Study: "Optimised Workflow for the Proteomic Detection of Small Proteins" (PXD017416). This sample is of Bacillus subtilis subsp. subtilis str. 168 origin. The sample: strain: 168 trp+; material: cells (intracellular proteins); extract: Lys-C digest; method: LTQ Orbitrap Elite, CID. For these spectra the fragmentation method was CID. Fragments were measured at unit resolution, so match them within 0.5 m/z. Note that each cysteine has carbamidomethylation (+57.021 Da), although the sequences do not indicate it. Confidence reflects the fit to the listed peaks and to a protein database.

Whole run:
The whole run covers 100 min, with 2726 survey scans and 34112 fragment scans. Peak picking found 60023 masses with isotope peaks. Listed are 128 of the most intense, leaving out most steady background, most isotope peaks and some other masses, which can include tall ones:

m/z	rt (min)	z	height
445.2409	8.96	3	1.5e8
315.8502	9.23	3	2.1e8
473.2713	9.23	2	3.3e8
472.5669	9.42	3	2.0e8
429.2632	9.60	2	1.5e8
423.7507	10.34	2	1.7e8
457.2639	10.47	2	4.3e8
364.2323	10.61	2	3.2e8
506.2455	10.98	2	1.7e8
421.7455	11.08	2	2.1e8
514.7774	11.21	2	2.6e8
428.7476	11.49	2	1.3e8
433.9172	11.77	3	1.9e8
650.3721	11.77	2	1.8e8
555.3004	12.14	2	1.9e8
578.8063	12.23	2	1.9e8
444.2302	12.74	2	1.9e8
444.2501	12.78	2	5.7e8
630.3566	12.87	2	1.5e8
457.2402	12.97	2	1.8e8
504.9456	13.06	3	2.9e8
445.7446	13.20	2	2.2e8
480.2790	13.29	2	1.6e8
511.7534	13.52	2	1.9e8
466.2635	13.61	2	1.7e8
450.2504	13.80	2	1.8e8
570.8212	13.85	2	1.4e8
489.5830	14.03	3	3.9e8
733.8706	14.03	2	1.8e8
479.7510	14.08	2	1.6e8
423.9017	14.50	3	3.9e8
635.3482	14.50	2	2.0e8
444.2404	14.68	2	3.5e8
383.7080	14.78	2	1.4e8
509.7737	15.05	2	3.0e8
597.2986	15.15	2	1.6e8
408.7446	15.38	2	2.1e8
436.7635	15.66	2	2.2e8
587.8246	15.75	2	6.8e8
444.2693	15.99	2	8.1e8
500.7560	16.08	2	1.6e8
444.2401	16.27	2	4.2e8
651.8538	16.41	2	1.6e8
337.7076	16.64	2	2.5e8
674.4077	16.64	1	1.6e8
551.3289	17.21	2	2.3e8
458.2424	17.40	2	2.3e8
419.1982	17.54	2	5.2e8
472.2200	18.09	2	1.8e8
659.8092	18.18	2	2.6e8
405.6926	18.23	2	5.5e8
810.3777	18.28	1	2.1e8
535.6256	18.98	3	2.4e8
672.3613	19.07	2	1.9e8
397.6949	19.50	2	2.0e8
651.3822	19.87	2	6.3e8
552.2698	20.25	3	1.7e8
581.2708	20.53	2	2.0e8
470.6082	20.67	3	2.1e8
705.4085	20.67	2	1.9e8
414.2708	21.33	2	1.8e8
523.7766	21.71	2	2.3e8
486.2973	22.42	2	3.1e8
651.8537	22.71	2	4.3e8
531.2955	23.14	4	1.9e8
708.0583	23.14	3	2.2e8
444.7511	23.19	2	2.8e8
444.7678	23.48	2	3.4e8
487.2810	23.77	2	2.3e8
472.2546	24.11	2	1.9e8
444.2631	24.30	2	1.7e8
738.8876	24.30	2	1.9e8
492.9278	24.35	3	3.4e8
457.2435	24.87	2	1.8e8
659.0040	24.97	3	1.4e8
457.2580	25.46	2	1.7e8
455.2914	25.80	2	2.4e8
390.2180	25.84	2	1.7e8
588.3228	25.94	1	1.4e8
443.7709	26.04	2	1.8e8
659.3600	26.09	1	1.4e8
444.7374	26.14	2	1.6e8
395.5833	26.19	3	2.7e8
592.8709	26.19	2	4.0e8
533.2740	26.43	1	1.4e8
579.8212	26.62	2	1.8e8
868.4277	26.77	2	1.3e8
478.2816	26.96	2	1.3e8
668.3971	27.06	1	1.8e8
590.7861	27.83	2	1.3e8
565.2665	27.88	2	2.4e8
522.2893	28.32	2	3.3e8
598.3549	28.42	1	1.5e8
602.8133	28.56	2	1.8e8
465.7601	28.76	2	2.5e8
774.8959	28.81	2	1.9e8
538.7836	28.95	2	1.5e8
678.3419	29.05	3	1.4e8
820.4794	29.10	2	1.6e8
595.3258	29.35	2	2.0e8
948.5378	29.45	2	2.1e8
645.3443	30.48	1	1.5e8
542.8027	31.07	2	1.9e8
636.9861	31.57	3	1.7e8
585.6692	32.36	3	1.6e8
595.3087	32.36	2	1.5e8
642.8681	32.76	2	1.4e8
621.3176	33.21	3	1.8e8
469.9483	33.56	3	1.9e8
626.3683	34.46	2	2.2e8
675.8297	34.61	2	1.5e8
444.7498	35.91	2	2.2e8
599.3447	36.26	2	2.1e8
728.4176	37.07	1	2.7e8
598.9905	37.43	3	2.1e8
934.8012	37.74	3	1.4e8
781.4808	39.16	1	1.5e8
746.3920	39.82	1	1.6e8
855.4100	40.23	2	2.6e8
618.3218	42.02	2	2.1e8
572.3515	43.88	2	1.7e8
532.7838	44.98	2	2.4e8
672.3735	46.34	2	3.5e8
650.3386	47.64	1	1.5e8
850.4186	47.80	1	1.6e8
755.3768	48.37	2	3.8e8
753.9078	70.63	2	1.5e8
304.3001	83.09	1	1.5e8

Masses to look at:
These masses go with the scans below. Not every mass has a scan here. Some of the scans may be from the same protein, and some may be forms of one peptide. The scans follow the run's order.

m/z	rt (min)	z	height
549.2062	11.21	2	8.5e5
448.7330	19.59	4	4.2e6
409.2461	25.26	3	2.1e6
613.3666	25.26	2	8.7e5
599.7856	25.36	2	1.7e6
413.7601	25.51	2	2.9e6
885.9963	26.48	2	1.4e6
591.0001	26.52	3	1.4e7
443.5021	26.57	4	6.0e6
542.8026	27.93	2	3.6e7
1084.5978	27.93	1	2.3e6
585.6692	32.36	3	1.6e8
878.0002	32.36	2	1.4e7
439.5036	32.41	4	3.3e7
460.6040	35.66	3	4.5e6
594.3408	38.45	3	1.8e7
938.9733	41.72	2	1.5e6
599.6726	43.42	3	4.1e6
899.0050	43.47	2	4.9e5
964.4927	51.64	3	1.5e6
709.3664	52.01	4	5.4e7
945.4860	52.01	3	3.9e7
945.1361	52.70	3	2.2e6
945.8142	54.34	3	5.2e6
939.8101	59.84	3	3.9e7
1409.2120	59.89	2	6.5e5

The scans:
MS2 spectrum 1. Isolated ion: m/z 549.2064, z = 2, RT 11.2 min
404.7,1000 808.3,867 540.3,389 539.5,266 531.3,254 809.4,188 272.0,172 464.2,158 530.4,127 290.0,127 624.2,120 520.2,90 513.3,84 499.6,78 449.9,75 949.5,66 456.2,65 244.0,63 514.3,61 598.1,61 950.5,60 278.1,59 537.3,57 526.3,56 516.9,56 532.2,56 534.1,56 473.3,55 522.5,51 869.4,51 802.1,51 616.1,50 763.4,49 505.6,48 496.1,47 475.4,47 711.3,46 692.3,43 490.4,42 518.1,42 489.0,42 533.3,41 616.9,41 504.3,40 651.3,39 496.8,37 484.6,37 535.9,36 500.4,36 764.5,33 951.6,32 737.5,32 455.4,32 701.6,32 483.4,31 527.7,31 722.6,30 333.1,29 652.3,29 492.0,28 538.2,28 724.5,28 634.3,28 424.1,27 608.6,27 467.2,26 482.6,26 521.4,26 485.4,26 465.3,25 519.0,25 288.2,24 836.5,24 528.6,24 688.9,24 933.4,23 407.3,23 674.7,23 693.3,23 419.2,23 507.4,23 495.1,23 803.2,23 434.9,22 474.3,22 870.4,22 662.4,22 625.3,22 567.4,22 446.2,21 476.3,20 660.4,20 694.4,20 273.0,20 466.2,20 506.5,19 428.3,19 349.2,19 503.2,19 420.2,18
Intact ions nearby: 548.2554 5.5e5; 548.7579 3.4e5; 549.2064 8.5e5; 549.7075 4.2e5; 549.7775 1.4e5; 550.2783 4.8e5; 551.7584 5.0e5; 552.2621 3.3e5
Leading candidate: ECPSCGEMK
Confidence in the match: very high
Fragment matches:
278.1	y2
407.3	y3
464.2	y4
624.2	y5
711.3	y6
808.3	y7
404.7	y7++
290.0	b2
272.0	b2-H2O
616.1	b5-H2O
540.3	precursor-H2O++
465.3	y4 13C
625.3	y5 13C
809.4	y7 13C

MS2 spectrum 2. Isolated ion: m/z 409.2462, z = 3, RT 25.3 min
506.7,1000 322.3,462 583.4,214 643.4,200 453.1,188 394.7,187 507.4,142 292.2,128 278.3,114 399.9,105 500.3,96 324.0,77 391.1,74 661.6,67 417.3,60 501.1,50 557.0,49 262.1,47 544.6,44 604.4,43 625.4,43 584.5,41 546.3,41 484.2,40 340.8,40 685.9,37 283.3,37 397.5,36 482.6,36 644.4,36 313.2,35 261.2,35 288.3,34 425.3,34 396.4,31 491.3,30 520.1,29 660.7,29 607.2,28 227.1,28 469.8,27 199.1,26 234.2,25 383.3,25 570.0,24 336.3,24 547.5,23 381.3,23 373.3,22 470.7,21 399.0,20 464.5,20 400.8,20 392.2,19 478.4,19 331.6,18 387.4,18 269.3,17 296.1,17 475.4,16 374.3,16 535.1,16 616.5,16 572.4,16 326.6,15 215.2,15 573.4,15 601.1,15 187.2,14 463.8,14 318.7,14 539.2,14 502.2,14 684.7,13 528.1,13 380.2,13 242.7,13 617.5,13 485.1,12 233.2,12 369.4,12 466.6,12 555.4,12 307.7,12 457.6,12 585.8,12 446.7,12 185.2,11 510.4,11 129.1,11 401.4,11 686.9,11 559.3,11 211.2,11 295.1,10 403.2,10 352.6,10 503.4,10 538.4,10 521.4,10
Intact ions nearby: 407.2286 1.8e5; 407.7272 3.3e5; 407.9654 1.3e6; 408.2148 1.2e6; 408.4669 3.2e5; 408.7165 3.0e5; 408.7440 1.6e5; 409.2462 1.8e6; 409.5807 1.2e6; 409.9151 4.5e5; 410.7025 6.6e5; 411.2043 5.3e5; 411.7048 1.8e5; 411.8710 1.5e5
Leading candidate: LIRVTPEELR
Confidence in the match: very high
Fragment matches:
288.3	y2
417.3	y3
546.3	y4
643.4	y5
322.3	y5++
500.3	y8++
557.0	y9++
227.1	b2
383.3	b3
583.4	b5
292.2	b5++
584.5	b5 13C
644.4	y5 13C

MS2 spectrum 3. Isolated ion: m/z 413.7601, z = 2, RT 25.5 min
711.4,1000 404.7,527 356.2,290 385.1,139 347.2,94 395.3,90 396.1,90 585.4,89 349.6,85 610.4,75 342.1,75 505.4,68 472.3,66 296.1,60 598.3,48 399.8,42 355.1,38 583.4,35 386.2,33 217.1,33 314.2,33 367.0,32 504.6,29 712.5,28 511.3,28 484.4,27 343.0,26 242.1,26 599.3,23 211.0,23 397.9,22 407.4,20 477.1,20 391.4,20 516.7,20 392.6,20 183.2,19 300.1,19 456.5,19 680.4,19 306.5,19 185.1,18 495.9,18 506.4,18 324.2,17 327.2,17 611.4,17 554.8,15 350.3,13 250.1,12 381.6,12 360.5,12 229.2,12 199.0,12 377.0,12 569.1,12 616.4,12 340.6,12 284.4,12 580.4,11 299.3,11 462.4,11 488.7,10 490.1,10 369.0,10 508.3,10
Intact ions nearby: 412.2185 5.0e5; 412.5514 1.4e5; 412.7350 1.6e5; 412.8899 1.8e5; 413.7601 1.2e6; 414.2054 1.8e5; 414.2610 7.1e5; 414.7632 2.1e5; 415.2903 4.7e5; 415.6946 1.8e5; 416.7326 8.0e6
Leading candidate: AGLIRVTP
Confidence in the match: very high
Fragment matches:
217.1	y2
472.3	y4
585.4	y5
349.6	y6++
242.1	b3
511.3	b5
610.4	b6
711.4	b7
356.2	b7++
347.2	b7-H2O++
404.7	precursor-H2O++
611.4	b6 13C
712.5	b7 13C

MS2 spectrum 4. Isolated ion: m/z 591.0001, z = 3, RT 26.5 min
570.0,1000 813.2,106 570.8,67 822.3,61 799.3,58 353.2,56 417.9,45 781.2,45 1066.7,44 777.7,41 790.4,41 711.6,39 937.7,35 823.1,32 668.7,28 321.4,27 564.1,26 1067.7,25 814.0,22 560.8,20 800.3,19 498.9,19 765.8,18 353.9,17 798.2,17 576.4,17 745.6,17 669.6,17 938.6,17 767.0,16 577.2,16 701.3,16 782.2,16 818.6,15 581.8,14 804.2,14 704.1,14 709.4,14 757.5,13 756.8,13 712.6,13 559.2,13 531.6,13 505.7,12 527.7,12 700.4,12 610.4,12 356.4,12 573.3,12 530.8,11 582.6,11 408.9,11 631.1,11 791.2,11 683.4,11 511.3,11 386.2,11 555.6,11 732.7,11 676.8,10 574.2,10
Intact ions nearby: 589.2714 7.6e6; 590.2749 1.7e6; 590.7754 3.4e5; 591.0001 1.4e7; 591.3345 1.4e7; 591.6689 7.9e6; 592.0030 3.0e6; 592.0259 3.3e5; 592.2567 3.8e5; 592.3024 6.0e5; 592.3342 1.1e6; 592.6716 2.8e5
Leading candidate: AGLIRVTPEELRAM[+15.9949]AK
Confidence in the match: very high
Fragment matches:
353.2	y6++
417.9	y7++
822.3	y14++
711.6	b7
937.7	b9
1066.7	b10
668.7	b12++
777.7	b14++
813.2	b15++ or y14-H2O++
712.6	b7 13C
938.6	b9 13C
1067.7	b10 13C

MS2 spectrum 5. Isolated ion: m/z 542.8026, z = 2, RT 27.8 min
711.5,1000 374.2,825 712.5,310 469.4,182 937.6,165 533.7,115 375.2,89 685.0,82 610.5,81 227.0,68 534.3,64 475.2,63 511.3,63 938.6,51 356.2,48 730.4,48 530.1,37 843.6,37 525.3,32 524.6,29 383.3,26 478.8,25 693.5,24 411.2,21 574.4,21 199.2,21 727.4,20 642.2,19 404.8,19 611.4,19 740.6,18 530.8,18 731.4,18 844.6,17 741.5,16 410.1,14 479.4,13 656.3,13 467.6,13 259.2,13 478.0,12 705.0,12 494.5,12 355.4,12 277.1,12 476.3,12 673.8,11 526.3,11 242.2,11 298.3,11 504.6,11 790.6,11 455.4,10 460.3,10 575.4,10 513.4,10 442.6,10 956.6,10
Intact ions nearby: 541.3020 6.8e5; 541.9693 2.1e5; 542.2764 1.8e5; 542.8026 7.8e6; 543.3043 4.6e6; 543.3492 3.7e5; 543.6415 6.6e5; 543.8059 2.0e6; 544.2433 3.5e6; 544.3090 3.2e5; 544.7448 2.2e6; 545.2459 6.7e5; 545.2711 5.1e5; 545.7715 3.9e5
Compared with scan 3, the neutral mass is about 258.08 Da heavier. Shared peaks include that scan's b5, b6 and b7. Moved by the same mass, divided by the ion's charge: that scan's y2 to 475.2 (y4 here), y4 to 730.4 (y6 here), y5 to 843.6 (y7 here), y6++ to 478.8 (y8++ here).
Leading candidate: AGLIRVTPEE
Confidence in the match: very high
Fragment matches:
374.2	y3
475.2	y4
574.4	y5
730.4	y6
843.6	y7
478.8	y8++
511.3	b5
610.5	b6
711.5	b7
937.6	b9
469.4	b9++
356.2	y3-H2O
693.5	b7-H2O
533.7	precursor-H2O++
375.2	y3 13C
476.3	y4 13C
575.4	y5 13C
611.4	b6 13C
712.5	b7 13C
731.4	y6 13C
844.6	y7 13C

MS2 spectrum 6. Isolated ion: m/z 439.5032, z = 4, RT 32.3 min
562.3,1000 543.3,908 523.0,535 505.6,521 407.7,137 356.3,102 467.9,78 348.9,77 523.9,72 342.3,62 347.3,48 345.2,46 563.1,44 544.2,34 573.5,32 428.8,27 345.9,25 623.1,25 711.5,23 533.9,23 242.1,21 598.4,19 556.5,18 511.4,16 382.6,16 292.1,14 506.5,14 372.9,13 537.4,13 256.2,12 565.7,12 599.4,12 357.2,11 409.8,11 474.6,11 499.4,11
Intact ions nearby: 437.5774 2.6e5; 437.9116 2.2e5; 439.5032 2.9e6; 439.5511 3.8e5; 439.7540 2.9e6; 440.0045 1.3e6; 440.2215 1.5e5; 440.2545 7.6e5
Against scan 3, the neutral mass is about 928.48 Da heavier. Recurring here: that scan's b3, b7 and b7++.
Leading candidate: AGLIRVTPEELRAMAK
Confidence in the match: very high
Fragment matches:
345.2	y6++
523.0	y9++
573.5	y10++
623.1	y11++
505.6	y13+++
543.3	y14+++
562.3	y15+++
242.1	b3
711.5	b7
356.3	b7++
533.9	b10++

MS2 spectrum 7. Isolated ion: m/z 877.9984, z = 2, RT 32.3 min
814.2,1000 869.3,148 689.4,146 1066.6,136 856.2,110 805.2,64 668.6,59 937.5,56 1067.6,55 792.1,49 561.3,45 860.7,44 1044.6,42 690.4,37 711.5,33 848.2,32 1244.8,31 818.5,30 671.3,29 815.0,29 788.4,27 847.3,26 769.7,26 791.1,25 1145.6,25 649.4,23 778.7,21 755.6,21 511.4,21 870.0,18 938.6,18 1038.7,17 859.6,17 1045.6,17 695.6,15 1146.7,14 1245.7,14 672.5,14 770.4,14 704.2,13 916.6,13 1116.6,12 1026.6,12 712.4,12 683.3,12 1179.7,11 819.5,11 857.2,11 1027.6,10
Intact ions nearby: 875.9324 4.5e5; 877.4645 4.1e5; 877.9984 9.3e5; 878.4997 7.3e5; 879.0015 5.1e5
Compared with scan 4, the neutral mass is about 16.00 Da lighter. Recurring here: scan 4's b7, b9 and b10. Shifted by that mass, divided by the ion's charge: scan 4's y14++ to 814.2.
Leading candidate: AGLIRVTPEELRAMAK
Confidence in the match: very high
Fragment matches:
689.4	y6
818.5	y7
1044.6	y9
1145.6	y10
1244.8	y11
814.2	y14++
511.4	b5
711.5	b7
937.5	b9
1066.6	b10
1179.7	b11
869.3	precursor-H2O++
690.4	y6 13C
712.4	b7 13C
819.5	y7 13C
938.6	b9 13C
1045.6	y9 13C
1067.6	b10 13C
1146.7	y10 13C
1245.7	y11 13C

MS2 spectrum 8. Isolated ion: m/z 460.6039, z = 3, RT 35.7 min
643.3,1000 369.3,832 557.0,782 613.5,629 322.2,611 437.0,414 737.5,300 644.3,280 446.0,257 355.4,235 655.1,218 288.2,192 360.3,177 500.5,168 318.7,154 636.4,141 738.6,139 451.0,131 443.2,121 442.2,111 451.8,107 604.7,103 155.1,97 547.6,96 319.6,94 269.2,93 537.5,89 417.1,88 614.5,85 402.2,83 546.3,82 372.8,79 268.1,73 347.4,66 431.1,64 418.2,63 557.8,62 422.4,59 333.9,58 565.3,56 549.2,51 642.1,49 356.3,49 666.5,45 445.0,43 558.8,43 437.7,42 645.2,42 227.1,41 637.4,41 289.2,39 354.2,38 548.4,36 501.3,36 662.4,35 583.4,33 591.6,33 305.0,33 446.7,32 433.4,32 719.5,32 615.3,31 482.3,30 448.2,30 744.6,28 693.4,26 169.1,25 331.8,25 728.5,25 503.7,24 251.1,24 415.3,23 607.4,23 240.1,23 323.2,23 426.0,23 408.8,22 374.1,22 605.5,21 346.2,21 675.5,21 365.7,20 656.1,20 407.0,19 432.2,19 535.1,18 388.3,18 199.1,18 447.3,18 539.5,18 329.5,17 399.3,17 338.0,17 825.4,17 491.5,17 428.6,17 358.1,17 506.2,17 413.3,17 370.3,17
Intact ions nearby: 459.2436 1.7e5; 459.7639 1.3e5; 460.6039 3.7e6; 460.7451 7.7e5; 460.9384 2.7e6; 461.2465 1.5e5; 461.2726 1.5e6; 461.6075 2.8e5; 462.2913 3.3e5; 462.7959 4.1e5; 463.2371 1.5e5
Relative to scan 2, the neutral mass is about 154.07 Da heavier. Shared peaks include that scan's y2, y3, y4, y5, y5++, y8++ and y9++. Shifted by that mass, divided by the ion's charge: that scan's b5 to 737.5 (b7 here), b5++ to 369.3 (b7++ here).
Leading candidate: [+26.0157]-AGLIRVTPEELR
Confidence in the match: moderate
Fragment matches:
288.2	y2
417.1	y3
546.3	y4
643.3	y5
322.2	y5++
372.8	y6++
500.5	y8++
557.0	y9++
613.5	y10++
155.1	b2
268.1	b3
269.2	b5++
636.4	b6
318.7	b6++
737.5	b7
369.3	b7++
719.5	b7-H2O
360.3	b7-H2O++
637.4	b6 13C
644.3	y5 13C
738.6	b7 13C

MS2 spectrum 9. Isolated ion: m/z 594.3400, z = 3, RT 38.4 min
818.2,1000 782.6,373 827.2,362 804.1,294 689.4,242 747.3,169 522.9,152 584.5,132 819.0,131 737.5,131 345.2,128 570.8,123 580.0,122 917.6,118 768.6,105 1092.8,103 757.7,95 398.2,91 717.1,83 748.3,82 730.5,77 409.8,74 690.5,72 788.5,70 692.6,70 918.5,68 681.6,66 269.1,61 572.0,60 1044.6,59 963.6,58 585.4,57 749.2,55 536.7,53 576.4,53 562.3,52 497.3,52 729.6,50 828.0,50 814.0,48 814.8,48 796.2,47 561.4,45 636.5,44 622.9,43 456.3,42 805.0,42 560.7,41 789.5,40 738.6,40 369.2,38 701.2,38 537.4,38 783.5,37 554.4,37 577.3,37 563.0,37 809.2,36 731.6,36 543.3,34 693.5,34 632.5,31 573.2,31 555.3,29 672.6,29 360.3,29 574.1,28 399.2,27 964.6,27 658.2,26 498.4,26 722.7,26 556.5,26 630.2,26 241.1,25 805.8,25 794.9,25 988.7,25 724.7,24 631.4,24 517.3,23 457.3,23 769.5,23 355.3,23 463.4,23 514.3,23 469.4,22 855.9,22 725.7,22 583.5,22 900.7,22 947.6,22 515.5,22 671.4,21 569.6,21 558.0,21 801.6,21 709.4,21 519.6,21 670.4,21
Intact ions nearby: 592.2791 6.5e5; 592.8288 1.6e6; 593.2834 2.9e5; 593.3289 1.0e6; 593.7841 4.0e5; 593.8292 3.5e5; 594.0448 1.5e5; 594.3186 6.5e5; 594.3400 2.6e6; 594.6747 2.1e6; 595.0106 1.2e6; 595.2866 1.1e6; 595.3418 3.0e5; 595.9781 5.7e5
Relative to scan 6, this peptide measures about 26.01 Da heavier. Shared peaks include scan 6's y6++ and y9++. Shifted by that mass: scan 6's b7 to 737.5.
Leading candidate: [+26.0157]-AGLIRVTPEELRAMAK
Confidence in the match: moderate
Fragment matches:
576.4	y5
689.4	y6
345.2	y6++
947.6	y8
1044.6	y9
522.9	y9++
757.7	y13++
537.4	b5
636.5	b6
737.5	b7
963.6	b9
1092.8	b10
717.1	b13++
782.6	b14++
818.2	b15++
690.5	y6 13C
738.6	b7 13C
964.6	b9 13C

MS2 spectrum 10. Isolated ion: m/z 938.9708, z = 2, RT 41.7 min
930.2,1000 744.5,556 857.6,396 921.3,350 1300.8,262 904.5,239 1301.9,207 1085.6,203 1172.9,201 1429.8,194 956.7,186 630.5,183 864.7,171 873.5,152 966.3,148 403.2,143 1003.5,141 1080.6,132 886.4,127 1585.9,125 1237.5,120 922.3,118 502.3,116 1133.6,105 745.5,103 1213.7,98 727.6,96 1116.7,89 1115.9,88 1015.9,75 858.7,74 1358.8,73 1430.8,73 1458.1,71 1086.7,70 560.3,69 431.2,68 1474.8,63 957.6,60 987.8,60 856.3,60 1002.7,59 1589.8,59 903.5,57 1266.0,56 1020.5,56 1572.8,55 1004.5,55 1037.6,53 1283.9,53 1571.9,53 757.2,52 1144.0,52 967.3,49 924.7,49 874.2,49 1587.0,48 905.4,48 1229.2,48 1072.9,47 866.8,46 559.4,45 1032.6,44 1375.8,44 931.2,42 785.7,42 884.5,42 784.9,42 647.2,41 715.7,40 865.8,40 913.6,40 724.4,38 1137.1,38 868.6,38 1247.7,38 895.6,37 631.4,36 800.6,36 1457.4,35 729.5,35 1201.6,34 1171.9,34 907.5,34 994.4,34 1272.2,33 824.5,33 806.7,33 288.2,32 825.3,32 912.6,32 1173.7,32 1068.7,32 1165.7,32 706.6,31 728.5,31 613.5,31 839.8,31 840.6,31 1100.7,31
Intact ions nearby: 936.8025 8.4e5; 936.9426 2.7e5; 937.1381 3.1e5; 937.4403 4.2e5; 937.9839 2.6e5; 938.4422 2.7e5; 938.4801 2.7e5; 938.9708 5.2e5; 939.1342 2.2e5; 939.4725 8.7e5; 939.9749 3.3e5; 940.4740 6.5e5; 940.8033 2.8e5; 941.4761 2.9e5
Leading candidate: QYGVESQEVLNQVDRL
Confidence in the match: very high
Fragment matches:
288.2	y2
403.2	y3
502.3	y4
630.5	y5
744.5	y6
857.6	y7
956.7	y8
1085.6	y9
1213.7	y10
1300.8	y11
1429.8	y12
1585.9	y14
921.3	b8
1020.5	b9
1133.6	b10
1247.7	b11
1375.8	b12
1474.8	b13
1589.8	b14
873.5	b15++
1068.7	y9-NH3
431.2	b4-NH3
559.4	b5-H2O
560.3	b5-NH3
903.5	b8-H2O
904.5	b8-NH3
1003.5	b9-NH3
1358.8	b12-NH3
1572.8	b14-NH3
930.2	precursor-H2O++
631.4	y5 13C
745.5	y6 13C
858.7	y7 13C
905.4	b8-NH3 13C
922.3	b8 13C
957.6	y8 13C
1004.5	b9-NH3 13C
1086.7	y9 13C
1301.9	y11 13C
1430.8	y12 13C
1587.0	y14 13C

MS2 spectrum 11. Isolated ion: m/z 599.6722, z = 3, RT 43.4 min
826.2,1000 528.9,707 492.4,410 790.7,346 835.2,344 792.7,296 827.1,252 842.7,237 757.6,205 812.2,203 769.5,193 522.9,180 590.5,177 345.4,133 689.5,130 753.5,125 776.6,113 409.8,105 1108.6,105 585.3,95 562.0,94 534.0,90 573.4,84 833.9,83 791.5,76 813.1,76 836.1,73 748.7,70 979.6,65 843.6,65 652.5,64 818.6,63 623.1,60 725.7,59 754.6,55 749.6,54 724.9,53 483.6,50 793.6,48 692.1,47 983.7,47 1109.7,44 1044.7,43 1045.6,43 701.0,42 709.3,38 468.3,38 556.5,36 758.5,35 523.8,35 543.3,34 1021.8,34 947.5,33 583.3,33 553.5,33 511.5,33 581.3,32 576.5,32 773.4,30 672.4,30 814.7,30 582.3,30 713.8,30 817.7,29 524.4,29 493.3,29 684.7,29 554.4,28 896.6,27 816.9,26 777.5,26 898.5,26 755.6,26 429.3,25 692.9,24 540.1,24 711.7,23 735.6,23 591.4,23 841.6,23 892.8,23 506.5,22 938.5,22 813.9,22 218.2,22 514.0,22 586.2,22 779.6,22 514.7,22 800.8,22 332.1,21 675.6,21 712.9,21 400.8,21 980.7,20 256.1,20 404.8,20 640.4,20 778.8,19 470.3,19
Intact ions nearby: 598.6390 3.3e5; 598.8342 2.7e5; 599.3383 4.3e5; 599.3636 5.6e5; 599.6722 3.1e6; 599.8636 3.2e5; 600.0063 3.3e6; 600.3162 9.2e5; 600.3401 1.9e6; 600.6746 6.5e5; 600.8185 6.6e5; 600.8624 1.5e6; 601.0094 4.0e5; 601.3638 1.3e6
Relative to scan 6, this peptide measures about 42.01 Da heavier. Shared peaks include scan 6's y6++, y9++ and y10++. Shifted by that mass: that scan's b7 to 753.5.
Leading candidate: [+42.0106]-AGLIRVTPEELRAMAK
Confidence in the match: very high
Fragment matches:
218.2	y2
576.5	y5
689.5	y6
345.4	y6++
818.6	y7
947.5	y8
1044.7	y9
522.9	y9++
573.4	y10++
757.6	y13++
842.7	y15++
553.5	b5
652.5	b6
753.5	b7
979.6	b9
1108.6	b10
790.7	b14++
826.2	b15++
409.8	y7++ or y11-H2O+++
833.9	y15-H2O++ or y15-NH3++
754.6	b7 13C
980.7	b9 13C
1109.7	b10 13C

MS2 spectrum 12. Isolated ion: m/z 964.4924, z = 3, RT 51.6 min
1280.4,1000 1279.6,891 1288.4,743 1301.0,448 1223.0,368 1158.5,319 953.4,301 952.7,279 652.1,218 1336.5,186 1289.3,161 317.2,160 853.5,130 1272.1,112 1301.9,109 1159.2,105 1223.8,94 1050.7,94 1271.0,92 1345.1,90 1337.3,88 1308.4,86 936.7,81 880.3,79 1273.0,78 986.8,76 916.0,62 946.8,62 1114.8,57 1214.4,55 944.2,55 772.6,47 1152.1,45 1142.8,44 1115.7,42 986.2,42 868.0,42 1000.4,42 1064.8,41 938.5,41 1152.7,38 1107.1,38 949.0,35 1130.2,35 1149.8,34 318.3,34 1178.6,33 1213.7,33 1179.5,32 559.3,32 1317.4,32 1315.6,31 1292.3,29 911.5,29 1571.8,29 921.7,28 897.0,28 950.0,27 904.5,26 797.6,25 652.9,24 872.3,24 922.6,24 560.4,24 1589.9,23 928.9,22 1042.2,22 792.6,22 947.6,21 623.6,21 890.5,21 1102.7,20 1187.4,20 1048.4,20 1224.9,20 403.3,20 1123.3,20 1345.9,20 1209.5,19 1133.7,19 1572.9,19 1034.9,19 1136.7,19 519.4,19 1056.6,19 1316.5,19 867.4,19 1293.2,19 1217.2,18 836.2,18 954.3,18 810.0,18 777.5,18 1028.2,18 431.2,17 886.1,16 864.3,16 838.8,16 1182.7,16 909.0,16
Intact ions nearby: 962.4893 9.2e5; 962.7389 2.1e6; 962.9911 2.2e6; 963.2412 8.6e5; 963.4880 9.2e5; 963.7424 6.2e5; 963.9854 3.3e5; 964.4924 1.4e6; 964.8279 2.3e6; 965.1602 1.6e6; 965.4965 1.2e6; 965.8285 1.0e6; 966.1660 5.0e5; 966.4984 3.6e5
Leading candidate: none found

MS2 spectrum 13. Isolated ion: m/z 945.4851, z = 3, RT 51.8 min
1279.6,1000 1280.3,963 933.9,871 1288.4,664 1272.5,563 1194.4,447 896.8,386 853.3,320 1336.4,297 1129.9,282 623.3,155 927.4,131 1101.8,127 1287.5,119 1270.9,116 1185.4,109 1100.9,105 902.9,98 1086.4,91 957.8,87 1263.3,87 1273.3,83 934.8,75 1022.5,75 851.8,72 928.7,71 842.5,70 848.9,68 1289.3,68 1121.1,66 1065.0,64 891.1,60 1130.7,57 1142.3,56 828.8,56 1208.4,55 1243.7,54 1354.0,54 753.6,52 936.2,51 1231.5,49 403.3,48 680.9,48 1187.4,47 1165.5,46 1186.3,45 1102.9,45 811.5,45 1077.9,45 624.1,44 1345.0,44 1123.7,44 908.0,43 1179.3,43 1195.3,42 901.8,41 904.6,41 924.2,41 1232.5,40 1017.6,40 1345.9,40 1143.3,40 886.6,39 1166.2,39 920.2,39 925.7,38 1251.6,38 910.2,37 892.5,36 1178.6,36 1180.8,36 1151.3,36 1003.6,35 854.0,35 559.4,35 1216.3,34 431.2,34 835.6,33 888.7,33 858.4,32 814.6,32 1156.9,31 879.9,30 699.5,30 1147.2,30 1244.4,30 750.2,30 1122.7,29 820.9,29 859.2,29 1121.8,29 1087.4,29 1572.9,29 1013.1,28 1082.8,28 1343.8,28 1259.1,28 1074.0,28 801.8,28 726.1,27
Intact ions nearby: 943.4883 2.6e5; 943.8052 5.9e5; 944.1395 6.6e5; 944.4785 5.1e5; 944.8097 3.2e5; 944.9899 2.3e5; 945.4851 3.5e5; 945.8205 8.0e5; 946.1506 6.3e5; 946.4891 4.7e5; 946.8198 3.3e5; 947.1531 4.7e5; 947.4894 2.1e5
Leading candidate: QYGVESQEVLNQVDRLNRMISDLK
Confidence in the match: very high
Fragment matches:
623.3	y10++
908.0	y15++
957.8	y16++
1086.4	y18++
1129.9	y19++
1194.4	y20++
1243.7	y21++
1272.5	y22++
902.9	y23+++
1065.0	b18++
1288.4	b22++
896.8	b23+++
1185.4	y20-H2O++
1263.3	y22-H2O++
1279.6	b22-H2O++ or b22-NH3++

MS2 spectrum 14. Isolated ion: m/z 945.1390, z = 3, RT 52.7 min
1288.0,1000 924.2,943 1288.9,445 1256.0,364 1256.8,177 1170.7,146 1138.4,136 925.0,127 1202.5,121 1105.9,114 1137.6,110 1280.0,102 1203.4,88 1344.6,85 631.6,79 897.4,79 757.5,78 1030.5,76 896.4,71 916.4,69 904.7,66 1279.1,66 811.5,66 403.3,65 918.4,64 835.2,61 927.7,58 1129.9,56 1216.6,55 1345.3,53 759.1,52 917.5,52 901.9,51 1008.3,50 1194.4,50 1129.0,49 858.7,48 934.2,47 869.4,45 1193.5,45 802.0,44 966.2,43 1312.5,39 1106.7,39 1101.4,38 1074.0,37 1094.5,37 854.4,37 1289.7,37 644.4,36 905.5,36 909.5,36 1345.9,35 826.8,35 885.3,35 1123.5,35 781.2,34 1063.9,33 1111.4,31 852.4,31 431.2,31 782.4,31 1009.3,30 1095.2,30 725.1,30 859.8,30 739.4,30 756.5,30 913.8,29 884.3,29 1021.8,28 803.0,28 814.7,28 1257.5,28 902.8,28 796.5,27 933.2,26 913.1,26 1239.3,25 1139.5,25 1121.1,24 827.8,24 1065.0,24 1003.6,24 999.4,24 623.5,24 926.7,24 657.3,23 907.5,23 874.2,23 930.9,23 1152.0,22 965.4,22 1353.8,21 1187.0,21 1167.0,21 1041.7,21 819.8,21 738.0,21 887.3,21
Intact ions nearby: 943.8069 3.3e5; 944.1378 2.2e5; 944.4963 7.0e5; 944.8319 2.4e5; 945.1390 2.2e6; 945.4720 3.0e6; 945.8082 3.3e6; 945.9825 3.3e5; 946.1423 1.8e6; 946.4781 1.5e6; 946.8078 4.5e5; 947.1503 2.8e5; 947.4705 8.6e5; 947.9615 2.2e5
Leading candidate: [-17.0265]-QYGVESQEVLNQVDRLNRM[+15.9949]ISDLK
Confidence in the match: very high
Fragment matches:
1137.6	y19++
1280.0	y22++
431.2	b4
1288.0	b22++
1344.6	b23++
1202.5	y20++ or a11

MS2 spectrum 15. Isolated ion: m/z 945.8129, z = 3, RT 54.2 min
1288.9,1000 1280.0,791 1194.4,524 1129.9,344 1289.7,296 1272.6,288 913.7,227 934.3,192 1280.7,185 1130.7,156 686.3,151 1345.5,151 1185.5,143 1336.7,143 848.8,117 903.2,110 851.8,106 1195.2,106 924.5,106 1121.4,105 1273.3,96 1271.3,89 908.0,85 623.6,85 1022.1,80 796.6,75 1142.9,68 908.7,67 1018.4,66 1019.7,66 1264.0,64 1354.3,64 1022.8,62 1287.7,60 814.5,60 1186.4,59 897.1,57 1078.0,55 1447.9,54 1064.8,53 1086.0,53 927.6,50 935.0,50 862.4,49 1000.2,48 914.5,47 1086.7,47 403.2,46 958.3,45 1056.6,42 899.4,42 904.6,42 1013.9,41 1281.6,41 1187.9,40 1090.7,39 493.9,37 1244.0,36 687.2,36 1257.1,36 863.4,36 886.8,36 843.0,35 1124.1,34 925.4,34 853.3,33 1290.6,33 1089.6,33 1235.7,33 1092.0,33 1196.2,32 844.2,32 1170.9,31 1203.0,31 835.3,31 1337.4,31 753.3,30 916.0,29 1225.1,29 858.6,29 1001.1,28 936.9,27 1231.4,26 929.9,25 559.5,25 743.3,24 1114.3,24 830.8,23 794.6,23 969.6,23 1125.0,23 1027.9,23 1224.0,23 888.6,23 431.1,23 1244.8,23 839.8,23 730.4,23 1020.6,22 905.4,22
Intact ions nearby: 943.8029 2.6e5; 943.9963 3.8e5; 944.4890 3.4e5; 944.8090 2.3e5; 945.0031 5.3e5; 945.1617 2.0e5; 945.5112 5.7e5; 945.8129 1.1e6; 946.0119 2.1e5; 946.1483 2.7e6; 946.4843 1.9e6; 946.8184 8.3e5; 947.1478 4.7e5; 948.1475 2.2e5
Leading candidate: QYGVESQEVLN[+0.9840]QVDRLNRMISDLK
Confidence in the match: low
Not ruled out: QYGVESQEVLNQ[+0.9840]VDRLNRMISDLK, very low; QYGVESQEVLNQVDRLN[+0.9840]RMISDLK, very low; QYGVESQ[+0.9840]EVLNQVDRLNRMISDLK, very low
Localization is not certain.
Fragment matches (first sequence):
862.4	y7
1089.6	y9
623.6	y10++
851.8	y14++
1129.9	y19++
1194.4	y20++
1272.6	y22++
848.8	y22+++
1288.9	b22++
903.2	y23+++ or b8-H2O
1280.0	b22-H2O++ or b22-NH3++
1345.5	b23++ or y23-H2O++

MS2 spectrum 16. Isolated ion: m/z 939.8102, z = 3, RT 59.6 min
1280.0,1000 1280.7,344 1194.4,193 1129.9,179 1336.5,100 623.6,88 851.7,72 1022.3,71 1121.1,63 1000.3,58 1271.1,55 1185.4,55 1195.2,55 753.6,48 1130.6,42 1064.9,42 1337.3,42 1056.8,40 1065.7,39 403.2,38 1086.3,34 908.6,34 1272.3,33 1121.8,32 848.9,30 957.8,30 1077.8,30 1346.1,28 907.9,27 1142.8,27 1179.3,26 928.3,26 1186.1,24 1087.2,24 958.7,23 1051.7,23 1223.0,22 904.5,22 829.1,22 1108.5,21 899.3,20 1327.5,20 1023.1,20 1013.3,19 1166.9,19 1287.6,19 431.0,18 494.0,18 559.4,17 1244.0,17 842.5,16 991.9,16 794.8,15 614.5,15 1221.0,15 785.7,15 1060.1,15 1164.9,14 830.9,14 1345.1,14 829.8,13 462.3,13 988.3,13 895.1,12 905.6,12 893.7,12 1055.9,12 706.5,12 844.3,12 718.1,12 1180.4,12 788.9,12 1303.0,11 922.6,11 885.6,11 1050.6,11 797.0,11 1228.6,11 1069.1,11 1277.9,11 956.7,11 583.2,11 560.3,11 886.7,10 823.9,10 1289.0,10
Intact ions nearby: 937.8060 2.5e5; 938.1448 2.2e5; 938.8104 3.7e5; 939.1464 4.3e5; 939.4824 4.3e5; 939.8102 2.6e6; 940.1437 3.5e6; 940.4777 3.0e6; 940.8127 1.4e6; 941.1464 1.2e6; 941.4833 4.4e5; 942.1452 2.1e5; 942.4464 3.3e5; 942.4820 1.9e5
Relative to scan 14, the neutral mass is about 15.99 Da lighter. Shifted by that mass, divided by the ion's charge: scan 14's b22++ to 1280.0, b23++ to 1336.5, y19++ to 1129.9.
Leading candidate: [-17.0265]-QYGVESQEVLNQVDRLNRMISDLK
Confidence in the match: very high
Fragment matches:
623.6	y10++
851.7	y14++
907.9	y15++
957.8	y16++
1022.3	y17++
1086.3	y18++
1129.9	y19++
1194.4	y20++
904.5	b8
1056.8	b18++
1280.0	b22++
1336.5	b23++
905.6	b8 13C

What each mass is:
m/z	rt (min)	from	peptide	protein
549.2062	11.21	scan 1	ECPSCGEMK	rpmF
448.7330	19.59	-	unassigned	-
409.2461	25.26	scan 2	LIRVTPEELR	yukE
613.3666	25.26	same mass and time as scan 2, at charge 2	LIRVTPEELR	yukE
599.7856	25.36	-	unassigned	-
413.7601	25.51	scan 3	AGLIRVTP	yukE
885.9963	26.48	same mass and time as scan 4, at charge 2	AGLIRVTPEELRAM[+15.9949]AK	yukE
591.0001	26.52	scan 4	AGLIRVTPEELRAM[+15.9949]AK	yukE
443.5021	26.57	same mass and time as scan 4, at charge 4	AGLIRVTPEELRAM[+15.9949]AK	yukE
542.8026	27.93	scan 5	AGLIRVTPEE	yukE
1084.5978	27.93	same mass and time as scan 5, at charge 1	AGLIRVTPEE	yukE
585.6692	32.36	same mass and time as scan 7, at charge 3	AGLIRVTPEELRAMAK	yukE
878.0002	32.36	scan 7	AGLIRVTPEELRAMAK	yukE
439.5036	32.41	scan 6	AGLIRVTPEELRAMAK	yukE
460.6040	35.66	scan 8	[+26.0157]-AGLIRVTPEELR (uncertain)	yukE, if the peptide is right
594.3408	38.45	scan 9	[+26.0157]-AGLIRVTPEELRAMAK (uncertain)	yukE, if the peptide is right
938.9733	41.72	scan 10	QYGVESQEVLNQVDRL	yukE
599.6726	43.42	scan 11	[+42.0106]-AGLIRVTPEELRAMAK	yukE
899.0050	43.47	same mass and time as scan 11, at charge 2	[+42.0106]-AGLIRVTPEELRAMAK	yukE
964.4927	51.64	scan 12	unassigned	-
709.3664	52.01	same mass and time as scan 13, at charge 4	QYGVESQEVLNQVDRLNRMISDLK	yukE
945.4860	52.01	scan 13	QYGVESQEVLNQVDRLNRMISDLK	yukE
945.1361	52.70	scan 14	[-17.0265]-QYGVESQEVLNQVDRLNRM[+15.9949]ISDLK	yukE
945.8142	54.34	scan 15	QYGVESQEVLN[+0.9840]QVDRLNRMISDLK (site uncertain)	yukE
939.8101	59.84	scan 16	[-17.0265]-QYGVESQEVLNQVDRLNRMISDLK	yukE
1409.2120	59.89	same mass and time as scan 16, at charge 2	[-17.0265]-QYGVESQEVLNQVDRLNRMISDLK	yukE

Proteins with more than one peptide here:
- Scans 2, 3, 4, 5, 6, 7, 10, 11, 13, 14, 15 and 16: 6 peptides of Protein YukE (yukE, C0SP85). These scans cover residues 2-41 of its 97 residues. Scans 8 and 9 may belong here too.